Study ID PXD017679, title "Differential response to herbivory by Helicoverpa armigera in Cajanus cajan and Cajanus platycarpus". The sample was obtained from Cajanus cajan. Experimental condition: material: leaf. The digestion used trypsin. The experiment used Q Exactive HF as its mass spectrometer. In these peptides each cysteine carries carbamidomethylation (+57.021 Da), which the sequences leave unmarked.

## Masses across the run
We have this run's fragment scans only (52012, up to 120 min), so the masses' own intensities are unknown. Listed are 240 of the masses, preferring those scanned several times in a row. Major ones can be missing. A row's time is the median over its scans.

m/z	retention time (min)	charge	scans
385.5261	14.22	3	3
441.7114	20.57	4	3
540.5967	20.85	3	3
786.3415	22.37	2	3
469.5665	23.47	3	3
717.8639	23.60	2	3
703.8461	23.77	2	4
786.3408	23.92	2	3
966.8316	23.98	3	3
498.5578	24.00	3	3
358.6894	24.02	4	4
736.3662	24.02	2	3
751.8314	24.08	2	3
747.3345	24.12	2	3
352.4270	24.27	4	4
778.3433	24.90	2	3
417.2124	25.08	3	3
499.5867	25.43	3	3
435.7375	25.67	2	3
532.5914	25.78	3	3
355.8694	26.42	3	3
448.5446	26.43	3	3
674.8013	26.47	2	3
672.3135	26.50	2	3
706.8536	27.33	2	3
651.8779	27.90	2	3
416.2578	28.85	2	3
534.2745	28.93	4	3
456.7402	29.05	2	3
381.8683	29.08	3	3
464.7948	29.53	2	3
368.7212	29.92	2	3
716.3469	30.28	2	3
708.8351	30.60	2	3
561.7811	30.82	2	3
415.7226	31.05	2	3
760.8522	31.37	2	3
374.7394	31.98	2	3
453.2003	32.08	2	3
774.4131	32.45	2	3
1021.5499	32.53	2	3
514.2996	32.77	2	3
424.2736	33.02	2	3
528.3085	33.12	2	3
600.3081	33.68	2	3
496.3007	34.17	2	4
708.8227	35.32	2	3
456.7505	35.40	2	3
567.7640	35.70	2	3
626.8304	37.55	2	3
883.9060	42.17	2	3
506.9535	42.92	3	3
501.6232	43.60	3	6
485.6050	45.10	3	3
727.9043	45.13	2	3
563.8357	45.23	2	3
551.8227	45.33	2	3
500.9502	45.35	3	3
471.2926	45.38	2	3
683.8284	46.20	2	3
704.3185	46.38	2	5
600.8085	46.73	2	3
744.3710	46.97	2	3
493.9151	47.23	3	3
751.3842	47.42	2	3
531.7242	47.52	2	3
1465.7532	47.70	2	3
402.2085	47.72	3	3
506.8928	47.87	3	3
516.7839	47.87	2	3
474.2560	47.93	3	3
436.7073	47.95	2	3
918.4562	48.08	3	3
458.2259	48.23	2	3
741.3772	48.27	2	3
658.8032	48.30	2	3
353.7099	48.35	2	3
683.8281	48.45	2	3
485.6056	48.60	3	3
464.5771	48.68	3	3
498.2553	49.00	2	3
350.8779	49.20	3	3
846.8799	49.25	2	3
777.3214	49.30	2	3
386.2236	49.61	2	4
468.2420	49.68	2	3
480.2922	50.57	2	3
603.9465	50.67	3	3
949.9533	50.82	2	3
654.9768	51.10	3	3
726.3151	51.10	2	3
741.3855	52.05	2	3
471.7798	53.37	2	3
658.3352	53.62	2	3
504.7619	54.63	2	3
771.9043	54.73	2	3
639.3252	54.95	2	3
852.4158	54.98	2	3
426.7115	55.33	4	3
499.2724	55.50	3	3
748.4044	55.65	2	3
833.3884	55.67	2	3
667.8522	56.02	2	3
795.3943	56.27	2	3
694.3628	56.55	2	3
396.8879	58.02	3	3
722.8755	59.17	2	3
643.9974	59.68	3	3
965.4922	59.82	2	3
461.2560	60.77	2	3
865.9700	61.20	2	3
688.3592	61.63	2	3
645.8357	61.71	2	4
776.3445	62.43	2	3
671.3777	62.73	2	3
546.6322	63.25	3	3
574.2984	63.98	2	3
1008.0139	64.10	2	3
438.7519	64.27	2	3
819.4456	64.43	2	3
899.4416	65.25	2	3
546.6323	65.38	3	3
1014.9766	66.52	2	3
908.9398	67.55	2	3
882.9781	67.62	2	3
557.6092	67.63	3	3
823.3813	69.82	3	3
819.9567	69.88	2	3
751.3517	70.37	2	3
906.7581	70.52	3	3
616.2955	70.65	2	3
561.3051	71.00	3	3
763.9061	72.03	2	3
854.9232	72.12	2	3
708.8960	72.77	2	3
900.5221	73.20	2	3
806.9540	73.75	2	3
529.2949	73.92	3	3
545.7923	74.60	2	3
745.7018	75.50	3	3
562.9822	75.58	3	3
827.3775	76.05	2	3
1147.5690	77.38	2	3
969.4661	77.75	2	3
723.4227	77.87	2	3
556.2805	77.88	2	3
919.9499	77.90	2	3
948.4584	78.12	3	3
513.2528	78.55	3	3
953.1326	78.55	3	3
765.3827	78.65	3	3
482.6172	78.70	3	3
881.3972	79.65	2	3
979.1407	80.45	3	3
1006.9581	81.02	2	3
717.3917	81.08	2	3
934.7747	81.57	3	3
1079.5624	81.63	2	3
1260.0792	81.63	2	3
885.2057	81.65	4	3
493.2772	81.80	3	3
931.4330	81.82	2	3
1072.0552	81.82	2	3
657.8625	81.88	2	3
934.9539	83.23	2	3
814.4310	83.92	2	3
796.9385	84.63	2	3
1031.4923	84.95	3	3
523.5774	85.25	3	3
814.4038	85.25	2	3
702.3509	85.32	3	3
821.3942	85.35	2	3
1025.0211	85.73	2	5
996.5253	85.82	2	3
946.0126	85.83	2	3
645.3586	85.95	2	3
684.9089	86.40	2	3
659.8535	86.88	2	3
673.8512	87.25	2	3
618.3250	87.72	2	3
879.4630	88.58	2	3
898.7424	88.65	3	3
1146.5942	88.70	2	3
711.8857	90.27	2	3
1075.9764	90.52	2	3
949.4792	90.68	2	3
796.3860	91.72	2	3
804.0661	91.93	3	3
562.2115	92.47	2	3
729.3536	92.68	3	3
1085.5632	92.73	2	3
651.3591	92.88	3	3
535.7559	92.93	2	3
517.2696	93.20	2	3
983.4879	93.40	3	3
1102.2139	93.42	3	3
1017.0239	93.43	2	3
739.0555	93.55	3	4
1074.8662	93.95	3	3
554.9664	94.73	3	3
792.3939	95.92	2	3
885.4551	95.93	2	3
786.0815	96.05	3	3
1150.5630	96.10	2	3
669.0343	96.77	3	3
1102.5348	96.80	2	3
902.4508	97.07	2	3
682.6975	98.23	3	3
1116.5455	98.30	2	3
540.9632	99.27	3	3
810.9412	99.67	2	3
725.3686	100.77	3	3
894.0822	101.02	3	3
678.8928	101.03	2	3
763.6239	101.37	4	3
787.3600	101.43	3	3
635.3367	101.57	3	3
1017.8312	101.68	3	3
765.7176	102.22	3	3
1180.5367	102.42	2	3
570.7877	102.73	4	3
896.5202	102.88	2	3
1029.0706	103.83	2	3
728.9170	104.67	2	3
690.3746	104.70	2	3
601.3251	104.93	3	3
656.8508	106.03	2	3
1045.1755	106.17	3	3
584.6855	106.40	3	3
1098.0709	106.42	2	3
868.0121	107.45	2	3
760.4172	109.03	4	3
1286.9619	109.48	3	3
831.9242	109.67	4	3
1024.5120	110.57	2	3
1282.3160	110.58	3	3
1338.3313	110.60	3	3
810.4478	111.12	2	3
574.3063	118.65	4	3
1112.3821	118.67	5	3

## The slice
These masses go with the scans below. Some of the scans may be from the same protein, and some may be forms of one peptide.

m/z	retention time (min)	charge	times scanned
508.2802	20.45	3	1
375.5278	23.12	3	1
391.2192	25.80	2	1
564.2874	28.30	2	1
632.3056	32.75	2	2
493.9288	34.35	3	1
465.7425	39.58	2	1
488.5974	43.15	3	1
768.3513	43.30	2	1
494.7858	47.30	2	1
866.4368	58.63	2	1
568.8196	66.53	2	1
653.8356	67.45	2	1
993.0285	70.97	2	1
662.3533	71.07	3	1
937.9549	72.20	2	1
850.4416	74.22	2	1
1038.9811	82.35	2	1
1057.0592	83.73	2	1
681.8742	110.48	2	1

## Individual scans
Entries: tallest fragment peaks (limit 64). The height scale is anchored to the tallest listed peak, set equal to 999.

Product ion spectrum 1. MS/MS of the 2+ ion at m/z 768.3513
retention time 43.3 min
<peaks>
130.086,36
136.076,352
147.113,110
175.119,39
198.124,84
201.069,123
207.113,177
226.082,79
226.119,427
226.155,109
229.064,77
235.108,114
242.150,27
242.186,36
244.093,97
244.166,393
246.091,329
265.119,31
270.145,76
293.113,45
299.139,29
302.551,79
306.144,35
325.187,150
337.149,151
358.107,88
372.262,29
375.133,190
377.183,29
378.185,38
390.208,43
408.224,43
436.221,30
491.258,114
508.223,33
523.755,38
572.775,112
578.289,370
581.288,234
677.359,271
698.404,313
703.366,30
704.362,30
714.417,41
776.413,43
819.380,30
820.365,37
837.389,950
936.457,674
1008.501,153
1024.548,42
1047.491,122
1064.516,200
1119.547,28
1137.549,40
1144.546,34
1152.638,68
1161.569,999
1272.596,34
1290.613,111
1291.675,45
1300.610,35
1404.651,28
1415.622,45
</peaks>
ID: AYYETMGESDLKK isolated at M+1
P(correct): 0.40
Close rivals: something else, probability 0.60
Peak labels: {"136.08": "imm. Y", "207.11": "a2", "1008.50": "y9", "235.11": "b2", "147.11": "y1", "776.41": "y7", "1137.55": "y10", "130.09": "y1-NH3", "1300.61": "y11", "1119.55": "y10-H2O"}

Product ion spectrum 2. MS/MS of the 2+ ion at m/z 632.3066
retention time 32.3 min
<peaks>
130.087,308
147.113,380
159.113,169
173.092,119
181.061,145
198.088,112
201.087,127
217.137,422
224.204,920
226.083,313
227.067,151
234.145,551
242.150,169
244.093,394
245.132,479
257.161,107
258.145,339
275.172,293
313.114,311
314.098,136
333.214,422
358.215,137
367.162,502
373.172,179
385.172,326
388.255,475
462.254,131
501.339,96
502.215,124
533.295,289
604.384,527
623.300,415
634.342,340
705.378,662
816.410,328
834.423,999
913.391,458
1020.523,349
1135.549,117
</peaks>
ID: QDSVEATAEVSK
P(correct): 0.99
Peak labels: {"834.42": "y8", "705.38": "y7", "234.15": "y2", "913.39": "b9-H2O", "333.21": "y3", "623.30": "precursor-H2O++", "244.09": "b2", "147.11": "y1", "1020.52": "y10", "634.34": "y6", "816.41": "y8-H2O", "226.08": "b2-H2O", "313.11": "b3-H2O", "130.09": "y1-NH3", "533.30": "y5", "373.17": "internal-EATA", "227.07": "b2-NH3", "314.10": "b3-NH3", "462.25": "y4", "201.09": "internal-EA", "173.09": "internal-AT", "1135.55": "y11"}

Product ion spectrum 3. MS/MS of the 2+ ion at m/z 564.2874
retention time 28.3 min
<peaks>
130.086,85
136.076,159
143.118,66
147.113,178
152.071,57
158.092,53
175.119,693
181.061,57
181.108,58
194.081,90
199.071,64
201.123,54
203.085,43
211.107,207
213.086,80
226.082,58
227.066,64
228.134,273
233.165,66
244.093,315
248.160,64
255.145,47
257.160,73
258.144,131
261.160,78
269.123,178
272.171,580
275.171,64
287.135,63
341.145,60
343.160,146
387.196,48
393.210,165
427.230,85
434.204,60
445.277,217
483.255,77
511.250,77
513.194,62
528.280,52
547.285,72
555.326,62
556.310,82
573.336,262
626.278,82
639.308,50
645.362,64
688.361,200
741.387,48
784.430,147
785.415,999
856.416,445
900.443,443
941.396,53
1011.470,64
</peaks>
ID: VQDPDQGLQK
P(correct): 0.99
Peak labels: {"785.42": "y7", "900.44": "y8", "244.09": "internal-QD", "228.13": "b2", "573.34": "y5", "445.28": "y4", "211.11": "b2-NH3", "688.36": "y6", "147.11": "y1", "393.21": "y7++", "343.16": "b3", "258.14": "y2-NH3", "427.23": "internal-QGLQ", "130.09": "y1-NH3", "556.31": "y5-NH3", "213.09": "internal-DP", "511.25": "internal-PDQGL", "257.16": "y2-H2O", "1011.47": "y9-NH3", "275.17": "y2", "341.15": "internal-QDP", "639.31": "internal-PDQGLQ"}

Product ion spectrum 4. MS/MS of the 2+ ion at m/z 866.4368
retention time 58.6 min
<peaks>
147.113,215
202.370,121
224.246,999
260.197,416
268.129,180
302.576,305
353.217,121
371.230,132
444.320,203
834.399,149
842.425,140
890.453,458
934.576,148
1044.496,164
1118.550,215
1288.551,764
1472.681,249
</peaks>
ID: KVE[Methyl]NEDLSDEDLALK
P(correct): 0.40
Close rivals: K[Methyl]VENEDLSDEDLALK, probability 0.40; something else, probability 0.20
The doubt is over which residue is modified.
Peak labels (top candidate): {"1288.55": "b11", "890.45": "y8", "260.20": "y2", "1472.68": "b13", "1118.55": "y10", "147.11": "y1", "444.32": "y4", "1044.50": "b9", "842.43": "b7", "371.23": "b3", "353.22": "b3-H2O"}

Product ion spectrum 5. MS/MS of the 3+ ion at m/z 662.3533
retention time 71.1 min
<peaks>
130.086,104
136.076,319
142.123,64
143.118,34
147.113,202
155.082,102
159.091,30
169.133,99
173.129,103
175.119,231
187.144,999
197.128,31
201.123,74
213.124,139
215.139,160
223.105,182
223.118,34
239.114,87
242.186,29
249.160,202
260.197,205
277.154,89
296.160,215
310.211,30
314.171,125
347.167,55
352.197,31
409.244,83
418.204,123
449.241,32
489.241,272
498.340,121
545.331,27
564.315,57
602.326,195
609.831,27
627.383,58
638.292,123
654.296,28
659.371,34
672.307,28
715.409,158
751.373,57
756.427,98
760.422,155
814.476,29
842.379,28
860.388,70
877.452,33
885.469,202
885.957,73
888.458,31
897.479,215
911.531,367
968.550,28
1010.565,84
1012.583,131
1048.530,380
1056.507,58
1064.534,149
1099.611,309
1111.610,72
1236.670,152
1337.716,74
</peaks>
ID: TITGFQTHSTPVLLAAGDR
P(correct): 0.99
Peak labels: {"187.14": "a2", "911.53": "y9", "1099.61": "y11", "489.24": "y5", "175.12": "y1", "602.33": "y6", "215.14": "b2", "715.41": "y7", "1236.67": "y12", "1012.58": "y10", "418.20": "y4", "239.11": "internal-TH", "1337.72": "y13", "885.96": "y17++", "1056.51": "b10-H2O", "347.17": "y3", "877.45": "y17-NH3++", "197.13": "b2-H2O", "310.21": "internal-PVL", "814.48": "y8", "609.83": "y12-H2O++"}

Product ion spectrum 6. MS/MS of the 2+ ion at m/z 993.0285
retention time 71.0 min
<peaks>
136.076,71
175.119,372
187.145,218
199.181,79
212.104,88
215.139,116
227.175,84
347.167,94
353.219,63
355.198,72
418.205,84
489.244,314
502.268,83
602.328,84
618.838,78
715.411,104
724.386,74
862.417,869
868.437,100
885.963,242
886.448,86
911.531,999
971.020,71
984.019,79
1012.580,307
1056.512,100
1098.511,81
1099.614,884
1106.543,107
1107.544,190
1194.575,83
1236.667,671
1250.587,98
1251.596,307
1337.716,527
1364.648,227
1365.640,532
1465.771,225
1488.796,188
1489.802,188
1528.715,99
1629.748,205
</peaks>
The same neutral mass as scan 5, in a different charge state and at about the same time. The peaks in common include scan 5's y6, y7, y9, y10, y11, y12, y13 and y17++.
ID: TITGFQTHSTPVLLAAGDR
P(correct): 0.99
Peak labels: {"911.53": "y9", "1099.61": "y11", "1236.67": "y12", "1337.72": "y13", "175.12": "y1", "489.24": "y5", "1012.58": "y10", "885.96": "y17++", "1465.77": "y14", "187.15": "a2", "215.14": "b2", "715.41": "y7", "1056.51": "b10-H2O", "868.44": "b8-H2O", "347.17": "y3", "886.45": "b8", "602.33": "y6", "227.18": "internal-LL", "418.21": "y4", "502.27": "b5-H2O", "199.18": "internal-LL-CO", "984.02": "precursor-H2O++", "618.84": "y12++", "724.39": "y14-H2O++", "355.20": "b4-H2O"}

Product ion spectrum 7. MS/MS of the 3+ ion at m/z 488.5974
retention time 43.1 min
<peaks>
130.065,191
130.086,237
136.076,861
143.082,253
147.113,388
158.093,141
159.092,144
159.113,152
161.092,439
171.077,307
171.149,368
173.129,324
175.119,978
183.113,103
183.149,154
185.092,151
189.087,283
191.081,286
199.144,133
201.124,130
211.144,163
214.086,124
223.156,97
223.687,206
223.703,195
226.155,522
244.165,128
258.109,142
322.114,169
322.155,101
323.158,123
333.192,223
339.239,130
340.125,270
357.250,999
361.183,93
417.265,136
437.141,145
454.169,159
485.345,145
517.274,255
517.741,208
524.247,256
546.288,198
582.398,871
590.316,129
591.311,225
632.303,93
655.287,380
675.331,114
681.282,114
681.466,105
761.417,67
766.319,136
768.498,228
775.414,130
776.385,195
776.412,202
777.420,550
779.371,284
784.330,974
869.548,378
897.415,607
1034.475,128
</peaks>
ID: TSTSSMTSVPKPLK
P(correct): 0.99
Peak labels: {"357.25": "y3", "582.40": "y5", "161.09": "a2", "147.11": "y1", "869.55": "y8", "171.08": "b2-H2O", "189.09": "b2", "130.09": "y1-NH3", "768.50": "y7", "485.35": "y4", "339.24": "y3-H2O", "681.47": "y6"}

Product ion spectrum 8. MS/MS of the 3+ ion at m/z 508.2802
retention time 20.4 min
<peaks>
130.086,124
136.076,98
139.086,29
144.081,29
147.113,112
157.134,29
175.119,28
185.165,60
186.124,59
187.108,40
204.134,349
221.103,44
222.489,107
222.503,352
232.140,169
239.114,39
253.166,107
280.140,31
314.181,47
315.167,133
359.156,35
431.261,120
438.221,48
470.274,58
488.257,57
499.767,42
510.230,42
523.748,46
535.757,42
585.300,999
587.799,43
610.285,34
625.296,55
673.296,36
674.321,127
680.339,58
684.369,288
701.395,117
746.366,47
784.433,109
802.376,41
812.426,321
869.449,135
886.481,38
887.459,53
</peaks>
ID: unidentified

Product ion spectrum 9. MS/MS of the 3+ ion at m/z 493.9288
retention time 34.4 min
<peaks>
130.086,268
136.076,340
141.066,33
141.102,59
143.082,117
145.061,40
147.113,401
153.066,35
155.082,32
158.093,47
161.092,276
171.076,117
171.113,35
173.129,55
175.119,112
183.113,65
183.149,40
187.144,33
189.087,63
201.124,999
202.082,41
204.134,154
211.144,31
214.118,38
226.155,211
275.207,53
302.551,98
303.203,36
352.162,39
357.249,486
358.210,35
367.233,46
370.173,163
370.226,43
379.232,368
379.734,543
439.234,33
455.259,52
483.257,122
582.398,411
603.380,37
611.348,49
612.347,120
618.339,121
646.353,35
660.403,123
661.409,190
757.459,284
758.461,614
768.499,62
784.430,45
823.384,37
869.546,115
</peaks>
Relative to scan 7, this peptide measures about 15.99 Da heavier. Shared peaks include that scan's b2, y1, y3, y5, y7 and y8.
ID: TSTSSM[Oxidation]TSVPKPLK
P(correct): 0.90
Peak labels: {"357.25": "y3", "582.40": "y5", "147.11": "y1", "161.09": "a2", "130.09": "y1-NH3", "171.08": "b2-H2O", "869.55": "y8", "189.09": "b2", "768.50": "y7", "646.35": "y12++"}

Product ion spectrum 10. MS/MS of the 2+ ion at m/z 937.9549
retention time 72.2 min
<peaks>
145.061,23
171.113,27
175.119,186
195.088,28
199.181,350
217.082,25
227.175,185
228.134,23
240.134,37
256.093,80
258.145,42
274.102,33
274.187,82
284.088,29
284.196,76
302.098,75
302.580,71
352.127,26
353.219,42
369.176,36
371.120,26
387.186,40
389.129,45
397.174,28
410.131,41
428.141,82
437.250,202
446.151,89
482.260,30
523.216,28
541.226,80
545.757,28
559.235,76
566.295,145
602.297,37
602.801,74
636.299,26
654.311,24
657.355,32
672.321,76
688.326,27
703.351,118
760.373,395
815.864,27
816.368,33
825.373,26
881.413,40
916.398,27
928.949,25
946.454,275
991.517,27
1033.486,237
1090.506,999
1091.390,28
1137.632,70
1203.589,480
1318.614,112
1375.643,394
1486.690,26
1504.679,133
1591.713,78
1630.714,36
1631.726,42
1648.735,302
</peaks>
ID: LLGSEGDIGSWGHEYVR
P(correct): 0.99
Peak labels: {"1090.51": "y9", "1203.59": "y10", "760.37": "y6", "1375.64": "y12", "199.18": "a2", "1648.74": "y15", "946.45": "y7", "1033.49": "y8", "437.25": "y3", "175.12": "y1", "227.18": "b2", "566.30": "y4", "1504.68": "y13", "703.35": "y5", "1318.61": "y11", "274.19": "y2", "256.09": "internal-GSE-H2O", "1591.71": "y14", "672.32": "b7", "284.20": "b3", "302.10": "internal-EGD", "389.13": "internal-SEGD", "1631.73": "y15-H2O iso1", "353.22": "b4-H2O", "258.15": "internal-LGS", "387.19": "internal-LGSE", "881.41": "y16++", "240.13": "internal-LGS-H2O", "602.30": "y10++", "1630.71": "y15-H2O", "816.37": "y15-H2O++ iso1", "274.10": "internal-GSE", "482.26": "b5-H2O", "284.09": "internal-EGD-H2O", "195.09": "internal-GH", "545.76": "y9++", "815.86": "y15-H2O++", "688.33": "y12++", "171.11": "internal-LG", "217.08": "internal-SE", "928.95": "precursor-H2O++", "654.31": "b7-H2O", "145.06": "internal-GS"}

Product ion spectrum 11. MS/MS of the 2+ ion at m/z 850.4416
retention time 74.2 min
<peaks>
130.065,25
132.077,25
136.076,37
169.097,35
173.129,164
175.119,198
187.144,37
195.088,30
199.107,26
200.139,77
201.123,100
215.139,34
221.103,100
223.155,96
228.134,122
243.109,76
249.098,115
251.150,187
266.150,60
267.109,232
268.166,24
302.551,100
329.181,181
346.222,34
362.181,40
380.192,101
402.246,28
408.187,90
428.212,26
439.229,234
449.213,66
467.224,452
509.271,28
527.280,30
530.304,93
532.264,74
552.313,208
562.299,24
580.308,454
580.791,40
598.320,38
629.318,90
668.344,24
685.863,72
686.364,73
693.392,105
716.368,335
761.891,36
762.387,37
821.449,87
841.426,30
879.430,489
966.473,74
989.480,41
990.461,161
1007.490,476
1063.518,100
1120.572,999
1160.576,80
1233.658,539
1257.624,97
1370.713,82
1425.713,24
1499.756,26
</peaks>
ID: SLEHLLQYGEQNIR
P(correct): 0.99
Peak labels: {"1120.57": "y9", "1233.66": "y10", "879.43": "y7", "1007.49": "y8", "580.31": "b5", "467.22": "b4", "716.37": "y6", "439.23": "a4", "267.11": "internal-EH", "552.31": "a5", "175.12": "y1", "251.15": "internal-HL", "173.13": "a2", "990.46": "y8-NH3", "228.13": "internal-NI", "249.10": "internal-EH-H2O", "693.39": "b6", "380.19": "internal-LEH", "201.12": "b2", "223.16": "internal-HL-CO", "530.30": "y4", "821.45": "b7", "1370.71": "y11", "200.14": "internal-NI-CO", "243.11": "internal-QN", "686.36": "y11++ iso1", "685.86": "y11++", "449.21": "b4-H2O", "989.48": "y8-H2O", "362.18": "internal-LEH-H2O", "136.08": "imm. Y", "402.25": "y3", "1499.76": "y12", "562.30": "b5-H2O"}

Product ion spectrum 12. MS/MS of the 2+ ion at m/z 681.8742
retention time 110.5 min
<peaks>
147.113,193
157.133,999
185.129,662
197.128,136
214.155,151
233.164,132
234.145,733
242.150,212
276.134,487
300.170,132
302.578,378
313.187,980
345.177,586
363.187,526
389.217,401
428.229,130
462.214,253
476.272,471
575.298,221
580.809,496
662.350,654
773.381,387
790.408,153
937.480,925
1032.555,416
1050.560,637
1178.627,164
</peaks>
ID: ALQLFQWLESK
P(correct): 0.99
Peak labels: {"157.13": "a2", "313.19": "b3", "937.48": "y7", "234.15": "y2", "185.13": "b2", "662.35": "y5", "1050.56": "y8", "345.18": "y3-H2O", "363.19": "y3", "580.81": "y9-H2O++", "276.13": "internal-FQ", "476.27": "y4", "1032.56": "y8-H2O", "389.22": "internal-QLF", "773.38": "y6-NH3", "462.21": "internal-FQW", "575.30": "internal-LFQW", "242.15": "internal-LQ", "147.11": "y1", "1178.63": "y9", "790.41": "y6", "214.16": "internal-LQ-CO", "300.17": "internal-WL", "428.23": "internal-QWL"}

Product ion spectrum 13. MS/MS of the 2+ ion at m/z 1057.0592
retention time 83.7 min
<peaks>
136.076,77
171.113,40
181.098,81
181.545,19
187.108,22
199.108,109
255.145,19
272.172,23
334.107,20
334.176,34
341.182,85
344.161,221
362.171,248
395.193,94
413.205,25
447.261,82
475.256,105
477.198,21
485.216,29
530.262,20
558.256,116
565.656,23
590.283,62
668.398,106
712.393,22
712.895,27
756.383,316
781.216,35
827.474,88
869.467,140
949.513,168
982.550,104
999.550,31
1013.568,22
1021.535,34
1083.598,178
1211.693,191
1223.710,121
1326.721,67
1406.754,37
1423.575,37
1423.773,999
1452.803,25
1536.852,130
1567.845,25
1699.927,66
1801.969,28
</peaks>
ID: no peptide assigned

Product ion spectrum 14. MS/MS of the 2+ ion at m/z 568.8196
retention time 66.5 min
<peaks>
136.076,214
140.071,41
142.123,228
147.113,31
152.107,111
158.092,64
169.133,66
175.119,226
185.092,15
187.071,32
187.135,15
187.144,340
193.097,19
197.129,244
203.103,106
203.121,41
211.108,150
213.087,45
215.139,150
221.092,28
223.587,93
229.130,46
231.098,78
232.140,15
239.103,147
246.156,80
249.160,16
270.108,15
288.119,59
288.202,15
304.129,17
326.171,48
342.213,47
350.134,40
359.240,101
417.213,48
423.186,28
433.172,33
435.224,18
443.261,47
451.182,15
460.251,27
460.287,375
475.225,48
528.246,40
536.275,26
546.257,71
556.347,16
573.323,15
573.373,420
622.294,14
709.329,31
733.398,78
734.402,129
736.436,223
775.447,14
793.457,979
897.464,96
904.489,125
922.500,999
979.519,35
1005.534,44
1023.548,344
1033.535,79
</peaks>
ID: LTEGYLTLAR
P(correct): 0.99
Peak labels: {"922.50": "y8", "793.46": "y7", "573.37": "y5", "460.29": "y4", "1023.55": "y9", "187.14": "a2", "197.13": "b2-H2O", "175.12": "y1", "736.44": "y6", "136.08": "imm. Y", "215.14": "b2", "904.49": "y8-H2O", "203.10": "internal-TE-CO", "359.24": "y3", "246.16": "y2", "231.10": "internal-TE", "546.26": "b5-H2O", "158.09": "y1-NH3", "288.12": "internal-TEG", "326.17": "b3-H2O", "443.26": "y4-NH3", "342.21": "y3-NH3", "229.13": "y2-NH3", "213.09": "internal-TE-H2O", "1005.53": "y9-H2O", "350.13": "internal-EGY", "187.07": "internal-EG", "221.09": "internal-GY", "193.10": "internal-GY-CO", "435.22": "internal-GYLT", "556.35": "y5-NH3", "270.11": "internal-TEG-H2O", "451.18": "internal-TEGY", "775.45": "y7-H2O"}

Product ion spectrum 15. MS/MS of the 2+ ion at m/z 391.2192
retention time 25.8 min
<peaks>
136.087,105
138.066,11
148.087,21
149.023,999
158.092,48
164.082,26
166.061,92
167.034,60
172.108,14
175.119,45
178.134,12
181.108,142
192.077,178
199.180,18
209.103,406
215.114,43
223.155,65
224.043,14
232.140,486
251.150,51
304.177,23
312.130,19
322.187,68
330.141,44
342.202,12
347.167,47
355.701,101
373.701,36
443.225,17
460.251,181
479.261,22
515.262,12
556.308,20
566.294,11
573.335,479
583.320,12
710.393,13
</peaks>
ID: AHLLDGR
P(correct): 0.99
Peak labels: {"232.14": "y2", "573.34": "y5", "209.10": "b2", "460.25": "y4", "181.11": "a2", "355.70": "y6++", "322.19": "b3", "223.16": "internal-HL-CO", "251.15": "internal-HL", "158.09": "y1-NH3", "347.17": "y3", "175.12": "y1", "330.14": "y3-NH3", "215.11": "y2-NH3", "304.18": "b3-H2O", "479.26": "internal-HLLD", "556.31": "y5-NH3", "443.23": "y4-NH3", "710.39": "y6", "342.20": "internal-LLD"}

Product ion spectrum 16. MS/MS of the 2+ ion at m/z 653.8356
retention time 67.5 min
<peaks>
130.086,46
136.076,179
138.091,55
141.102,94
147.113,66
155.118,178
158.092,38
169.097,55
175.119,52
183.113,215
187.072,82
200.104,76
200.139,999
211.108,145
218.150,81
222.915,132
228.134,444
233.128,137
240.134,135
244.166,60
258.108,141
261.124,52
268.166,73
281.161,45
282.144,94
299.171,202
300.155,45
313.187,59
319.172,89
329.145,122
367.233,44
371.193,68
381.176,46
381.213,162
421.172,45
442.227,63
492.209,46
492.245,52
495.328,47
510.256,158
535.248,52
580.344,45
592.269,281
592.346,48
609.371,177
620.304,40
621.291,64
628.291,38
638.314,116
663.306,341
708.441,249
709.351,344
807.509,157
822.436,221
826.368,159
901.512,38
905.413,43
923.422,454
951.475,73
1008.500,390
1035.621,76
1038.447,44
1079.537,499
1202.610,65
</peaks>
ID: NLAGEIAQEYAK
P(correct): 0.99
Peak labels: {"200.14": "a2", "1079.54": "y10", "228.13": "b2", "1008.50": "y9", "709.35": "y6", "822.44": "y7", "299.17": "b3", "136.08": "imm. Y", "381.21": "y3", "510.26": "y4", "211.11": "b2-NH3", "258.11": "internal-QE", "329.15": "internal-AQE", "638.31": "y5", "282.14": "b3-NH3", "187.07": "internal-GE", "218.15": "y2", "200.10": "internal-AQ", "951.48": "y8", "371.19": "internal-LAGE", "147.11": "y1", "621.29": "y5-NH3", "442.23": "internal-EIAQ", "313.19": "internal-IAQ", "492.25": "y4-H2O", "492.21": "internal-AQEY", "130.09": "y1-NH3", "281.16": "b3-H2O", "300.16": "internal-GEI", "421.17": "internal-QEY", "620.30": "y5-H2O"}

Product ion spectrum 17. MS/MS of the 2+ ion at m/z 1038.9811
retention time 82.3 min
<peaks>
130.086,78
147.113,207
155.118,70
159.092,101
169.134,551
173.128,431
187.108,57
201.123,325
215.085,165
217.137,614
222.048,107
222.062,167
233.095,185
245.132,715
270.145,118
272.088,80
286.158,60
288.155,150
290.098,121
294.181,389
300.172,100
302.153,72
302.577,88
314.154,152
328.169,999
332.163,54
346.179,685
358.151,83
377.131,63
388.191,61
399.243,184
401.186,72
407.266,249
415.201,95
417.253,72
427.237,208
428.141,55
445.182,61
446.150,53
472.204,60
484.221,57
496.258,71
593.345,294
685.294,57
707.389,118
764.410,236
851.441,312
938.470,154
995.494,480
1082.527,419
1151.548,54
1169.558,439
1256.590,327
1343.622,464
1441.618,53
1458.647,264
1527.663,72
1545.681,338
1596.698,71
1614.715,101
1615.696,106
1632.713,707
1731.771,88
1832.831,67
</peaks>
ID: LMTVSSDSSSSGSSGNWLFK
P(correct): 0.99
Peak labels: {"328.17": "b3-H2O", "245.13": "b2", "1632.71": "y16", "346.18": "b3", "217.14": "a2", "995.49": "y9", "1343.62": "y13", "1169.56": "y11", "173.13": "internal-TV-CO", "1082.53": "y10", "294.18": "y2", "1545.68": "y15", "1256.59": "y12", "201.12": "internal-TV", "851.44": "y7", "593.35": "y4", "1458.65": "y14", "407.27": "y3", "764.41": "y6", "427.24": "b4-H2O", "147.11": "y1", "233.10": "internal-MT", "215.09": "internal-MT-H2O", "938.47": "y8", "314.15": "internal-MTV-H2O", "288.16": "internal-TVS", "290.10": "internal-SSD", "270.15": "internal-TVS-H2O", "707.39": "y5", "1615.70": "y16-NH3", "1614.72": "y16-H2O", "159.09": "imm. W", "300.17": "internal-WL", "1731.77": "y17", "358.15": "internal-GNW", "272.09": "internal-SSD-H2O", "130.09": "y1-NH3", "1527.66": "y15-H2O", "1832.83": "y18", "377.13": "internal-SSDS", "445.18": "internal-SGNW", "187.11": "internal-VS", "332.16": "internal-MTV", "1151.55": "y11-H2O", "1441.62": "y14-NH3"}

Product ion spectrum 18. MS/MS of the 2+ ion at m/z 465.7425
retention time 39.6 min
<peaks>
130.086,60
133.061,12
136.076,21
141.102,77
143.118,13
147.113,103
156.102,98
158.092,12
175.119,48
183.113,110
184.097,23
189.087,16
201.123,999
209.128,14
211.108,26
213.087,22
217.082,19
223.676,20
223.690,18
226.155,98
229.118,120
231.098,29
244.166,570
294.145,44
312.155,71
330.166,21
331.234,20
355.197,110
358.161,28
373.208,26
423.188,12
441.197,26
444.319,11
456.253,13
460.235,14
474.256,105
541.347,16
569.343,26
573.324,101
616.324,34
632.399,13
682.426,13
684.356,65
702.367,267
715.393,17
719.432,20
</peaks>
ID: DIEVTEPK
P(correct): 0.99
Peak labels: {"201.12": "a2", "244.17": "y2", "702.37": "y6", "229.12": "b2", "355.20": "y3-H2O", "474.26": "y4", "147.11": "y1", "573.32": "y5", "226.16": "y2-H2O", "684.36": "y6-H2O", "130.09": "y1-NH3", "231.10": "internal-TE", "358.16": "b3", "211.11": "b2-H2O", "373.21": "y3", "213.09": "internal-TE-H2O", "330.17": "a3"}

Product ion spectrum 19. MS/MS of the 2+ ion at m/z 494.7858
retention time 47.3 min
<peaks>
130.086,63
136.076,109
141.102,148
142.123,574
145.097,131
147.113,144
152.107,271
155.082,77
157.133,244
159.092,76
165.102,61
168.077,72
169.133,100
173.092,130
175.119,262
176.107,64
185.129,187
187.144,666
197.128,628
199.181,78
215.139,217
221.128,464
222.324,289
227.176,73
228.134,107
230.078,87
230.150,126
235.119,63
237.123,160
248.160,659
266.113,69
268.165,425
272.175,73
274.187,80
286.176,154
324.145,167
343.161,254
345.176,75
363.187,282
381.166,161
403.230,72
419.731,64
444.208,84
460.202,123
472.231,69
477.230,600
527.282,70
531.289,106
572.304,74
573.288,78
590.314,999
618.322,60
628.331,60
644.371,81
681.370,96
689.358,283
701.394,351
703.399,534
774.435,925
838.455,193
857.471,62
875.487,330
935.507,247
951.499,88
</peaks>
ID: LTAILNDTK
P(correct): 0.99
Peak labels: {"590.31": "y5", "774.44": "y7", "187.14": "a2", "248.16": "y2", "197.13": "b2-H2O", "477.23": "y4", "703.40": "y6", "268.17": "b3-H2O", "875.49": "y8", "363.19": "y3", "343.16": "internal-LND", "157.13": "internal-AI-CO", "215.14": "b2", "185.13": "internal-AI", "286.18": "b3", "147.11": "y1", "145.10": "internal-TA-CO", "173.09": "internal-TA", "230.15": "y2-H2O", "460.20": "y4-NH3", "228.13": "internal-LN", "230.08": "internal-ND", "444.21": "internal-LNDT", "573.29": "y5-NH3", "199.18": "internal-IL-CO", "155.08": "internal-TA-H2O", "345.18": "y3-H2O", "572.30": "y5-H2O", "227.18": "internal-IL", "130.09": "y1-NH3", "857.47": "y8-H2O"}

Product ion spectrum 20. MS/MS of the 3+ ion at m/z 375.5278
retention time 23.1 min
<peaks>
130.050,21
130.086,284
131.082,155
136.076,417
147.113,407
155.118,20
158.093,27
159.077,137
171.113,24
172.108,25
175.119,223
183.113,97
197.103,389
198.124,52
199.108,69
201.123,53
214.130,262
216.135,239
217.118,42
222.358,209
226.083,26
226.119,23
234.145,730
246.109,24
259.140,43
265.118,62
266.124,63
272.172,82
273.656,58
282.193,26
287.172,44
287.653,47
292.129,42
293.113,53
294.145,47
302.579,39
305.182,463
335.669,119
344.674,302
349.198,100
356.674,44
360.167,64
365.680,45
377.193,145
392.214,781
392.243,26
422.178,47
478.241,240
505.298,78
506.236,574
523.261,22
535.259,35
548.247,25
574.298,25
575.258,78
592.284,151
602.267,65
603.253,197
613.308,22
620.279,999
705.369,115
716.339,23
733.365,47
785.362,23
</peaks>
ID: unidentified

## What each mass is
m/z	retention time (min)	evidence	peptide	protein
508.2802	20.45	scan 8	no label	-
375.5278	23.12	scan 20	no label	-
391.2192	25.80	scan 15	AHLLDGR	26S proteasome non-ATPase regulatory subunit 2 homolog (A0A151SVH8)
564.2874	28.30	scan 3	VQDPDQGLQK	26S proteasome non-ATPase regulatory subunit 2 homolog (A0A151SVH8)
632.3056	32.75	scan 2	QDSVEATAEVSK	26S proteasome non-ATPase regulatory subunit 2 homolog (A0A151SVH8)
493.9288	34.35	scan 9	TSTSSM[Oxidation]TSVPKPLK	26S proteasome non-ATPase regulatory subunit 2 homolog (A0A151SVH8)
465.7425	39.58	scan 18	DIEVTEPK	26S proteasome non-ATPase regulatory subunit 2 homolog (A0A151SVH8)
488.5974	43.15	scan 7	TSTSSMTSVPKPLK	26S proteasome non-ATPase regulatory subunit 2 homolog (A0A151SVH8)
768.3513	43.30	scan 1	AYYETMGESDLKK isolated at M+1 (only a guess)	26S proteasome non-ATPase regulatory subunit 2 homolog (A0A151SVH8), if the peptide is right
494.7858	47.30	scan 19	LTAILNDTK	26S proteasome non-ATPase regulatory subunit 2 homolog (A0A151SVH8)
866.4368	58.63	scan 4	KVE[Methyl]NEDLSDEDLALK (site uncertain)	26S proteasome non-ATPase regulatory subunit 2 homolog (A0A151SVH8)
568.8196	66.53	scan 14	LTEGYLTLAR	26S proteasome non-ATPase regulatory subunit 2 homolog (A0A151SVH8)
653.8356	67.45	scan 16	NLAGEIAQEYAK	26S proteasome non-ATPase regulatory subunit 2 homolog (A0A151SVH8)
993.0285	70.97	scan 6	TITGFQTHSTPVLLAAGDR	26S proteasome non-ATPase regulatory subunit 2 homolog (A0A151SVH8)
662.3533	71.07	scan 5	TITGFQTHSTPVLLAAGDR	26S proteasome non-ATPase regulatory subunit 2 homolog (A0A151SVH8)
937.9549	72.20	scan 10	LLGSEGDIGSWGHEYVR	26S proteasome non-ATPase regulatory subunit 2 homolog (A0A151SVH8)
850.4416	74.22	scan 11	SLEHLLQYGEQNIR	26S proteasome non-ATPase regulatory subunit 2 homolog (A0A151SVH8)
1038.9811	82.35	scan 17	LMTVSSDSSSSGSSGNWLFK	26S proteasome non-ATPase regulatory subunit 2 homolog (A0A151SVH8)
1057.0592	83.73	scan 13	no label	-
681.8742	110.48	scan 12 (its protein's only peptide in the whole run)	ALQLFQWLESK	PROP1-like PPR domain-containing protein (A0A151RV06) (rests on one peptide)

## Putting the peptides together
- Scans 2, 3, 4, 5, 6, 7, 9, 10, 11, 14, 15, 16, 17, 18 and 19: 13 peptides of 26S proteasome non-ATPase regulatory subunit 2 homolog (KK1_014221, A0A151SVH8). These scans cover residues 22-36, 46-55, 67-80, 129-157, 314-331, 339-345, 377-396, 496-504, 565-576, 646-659 and 833-851 of its 881 residues. Scan 1 may belong here too.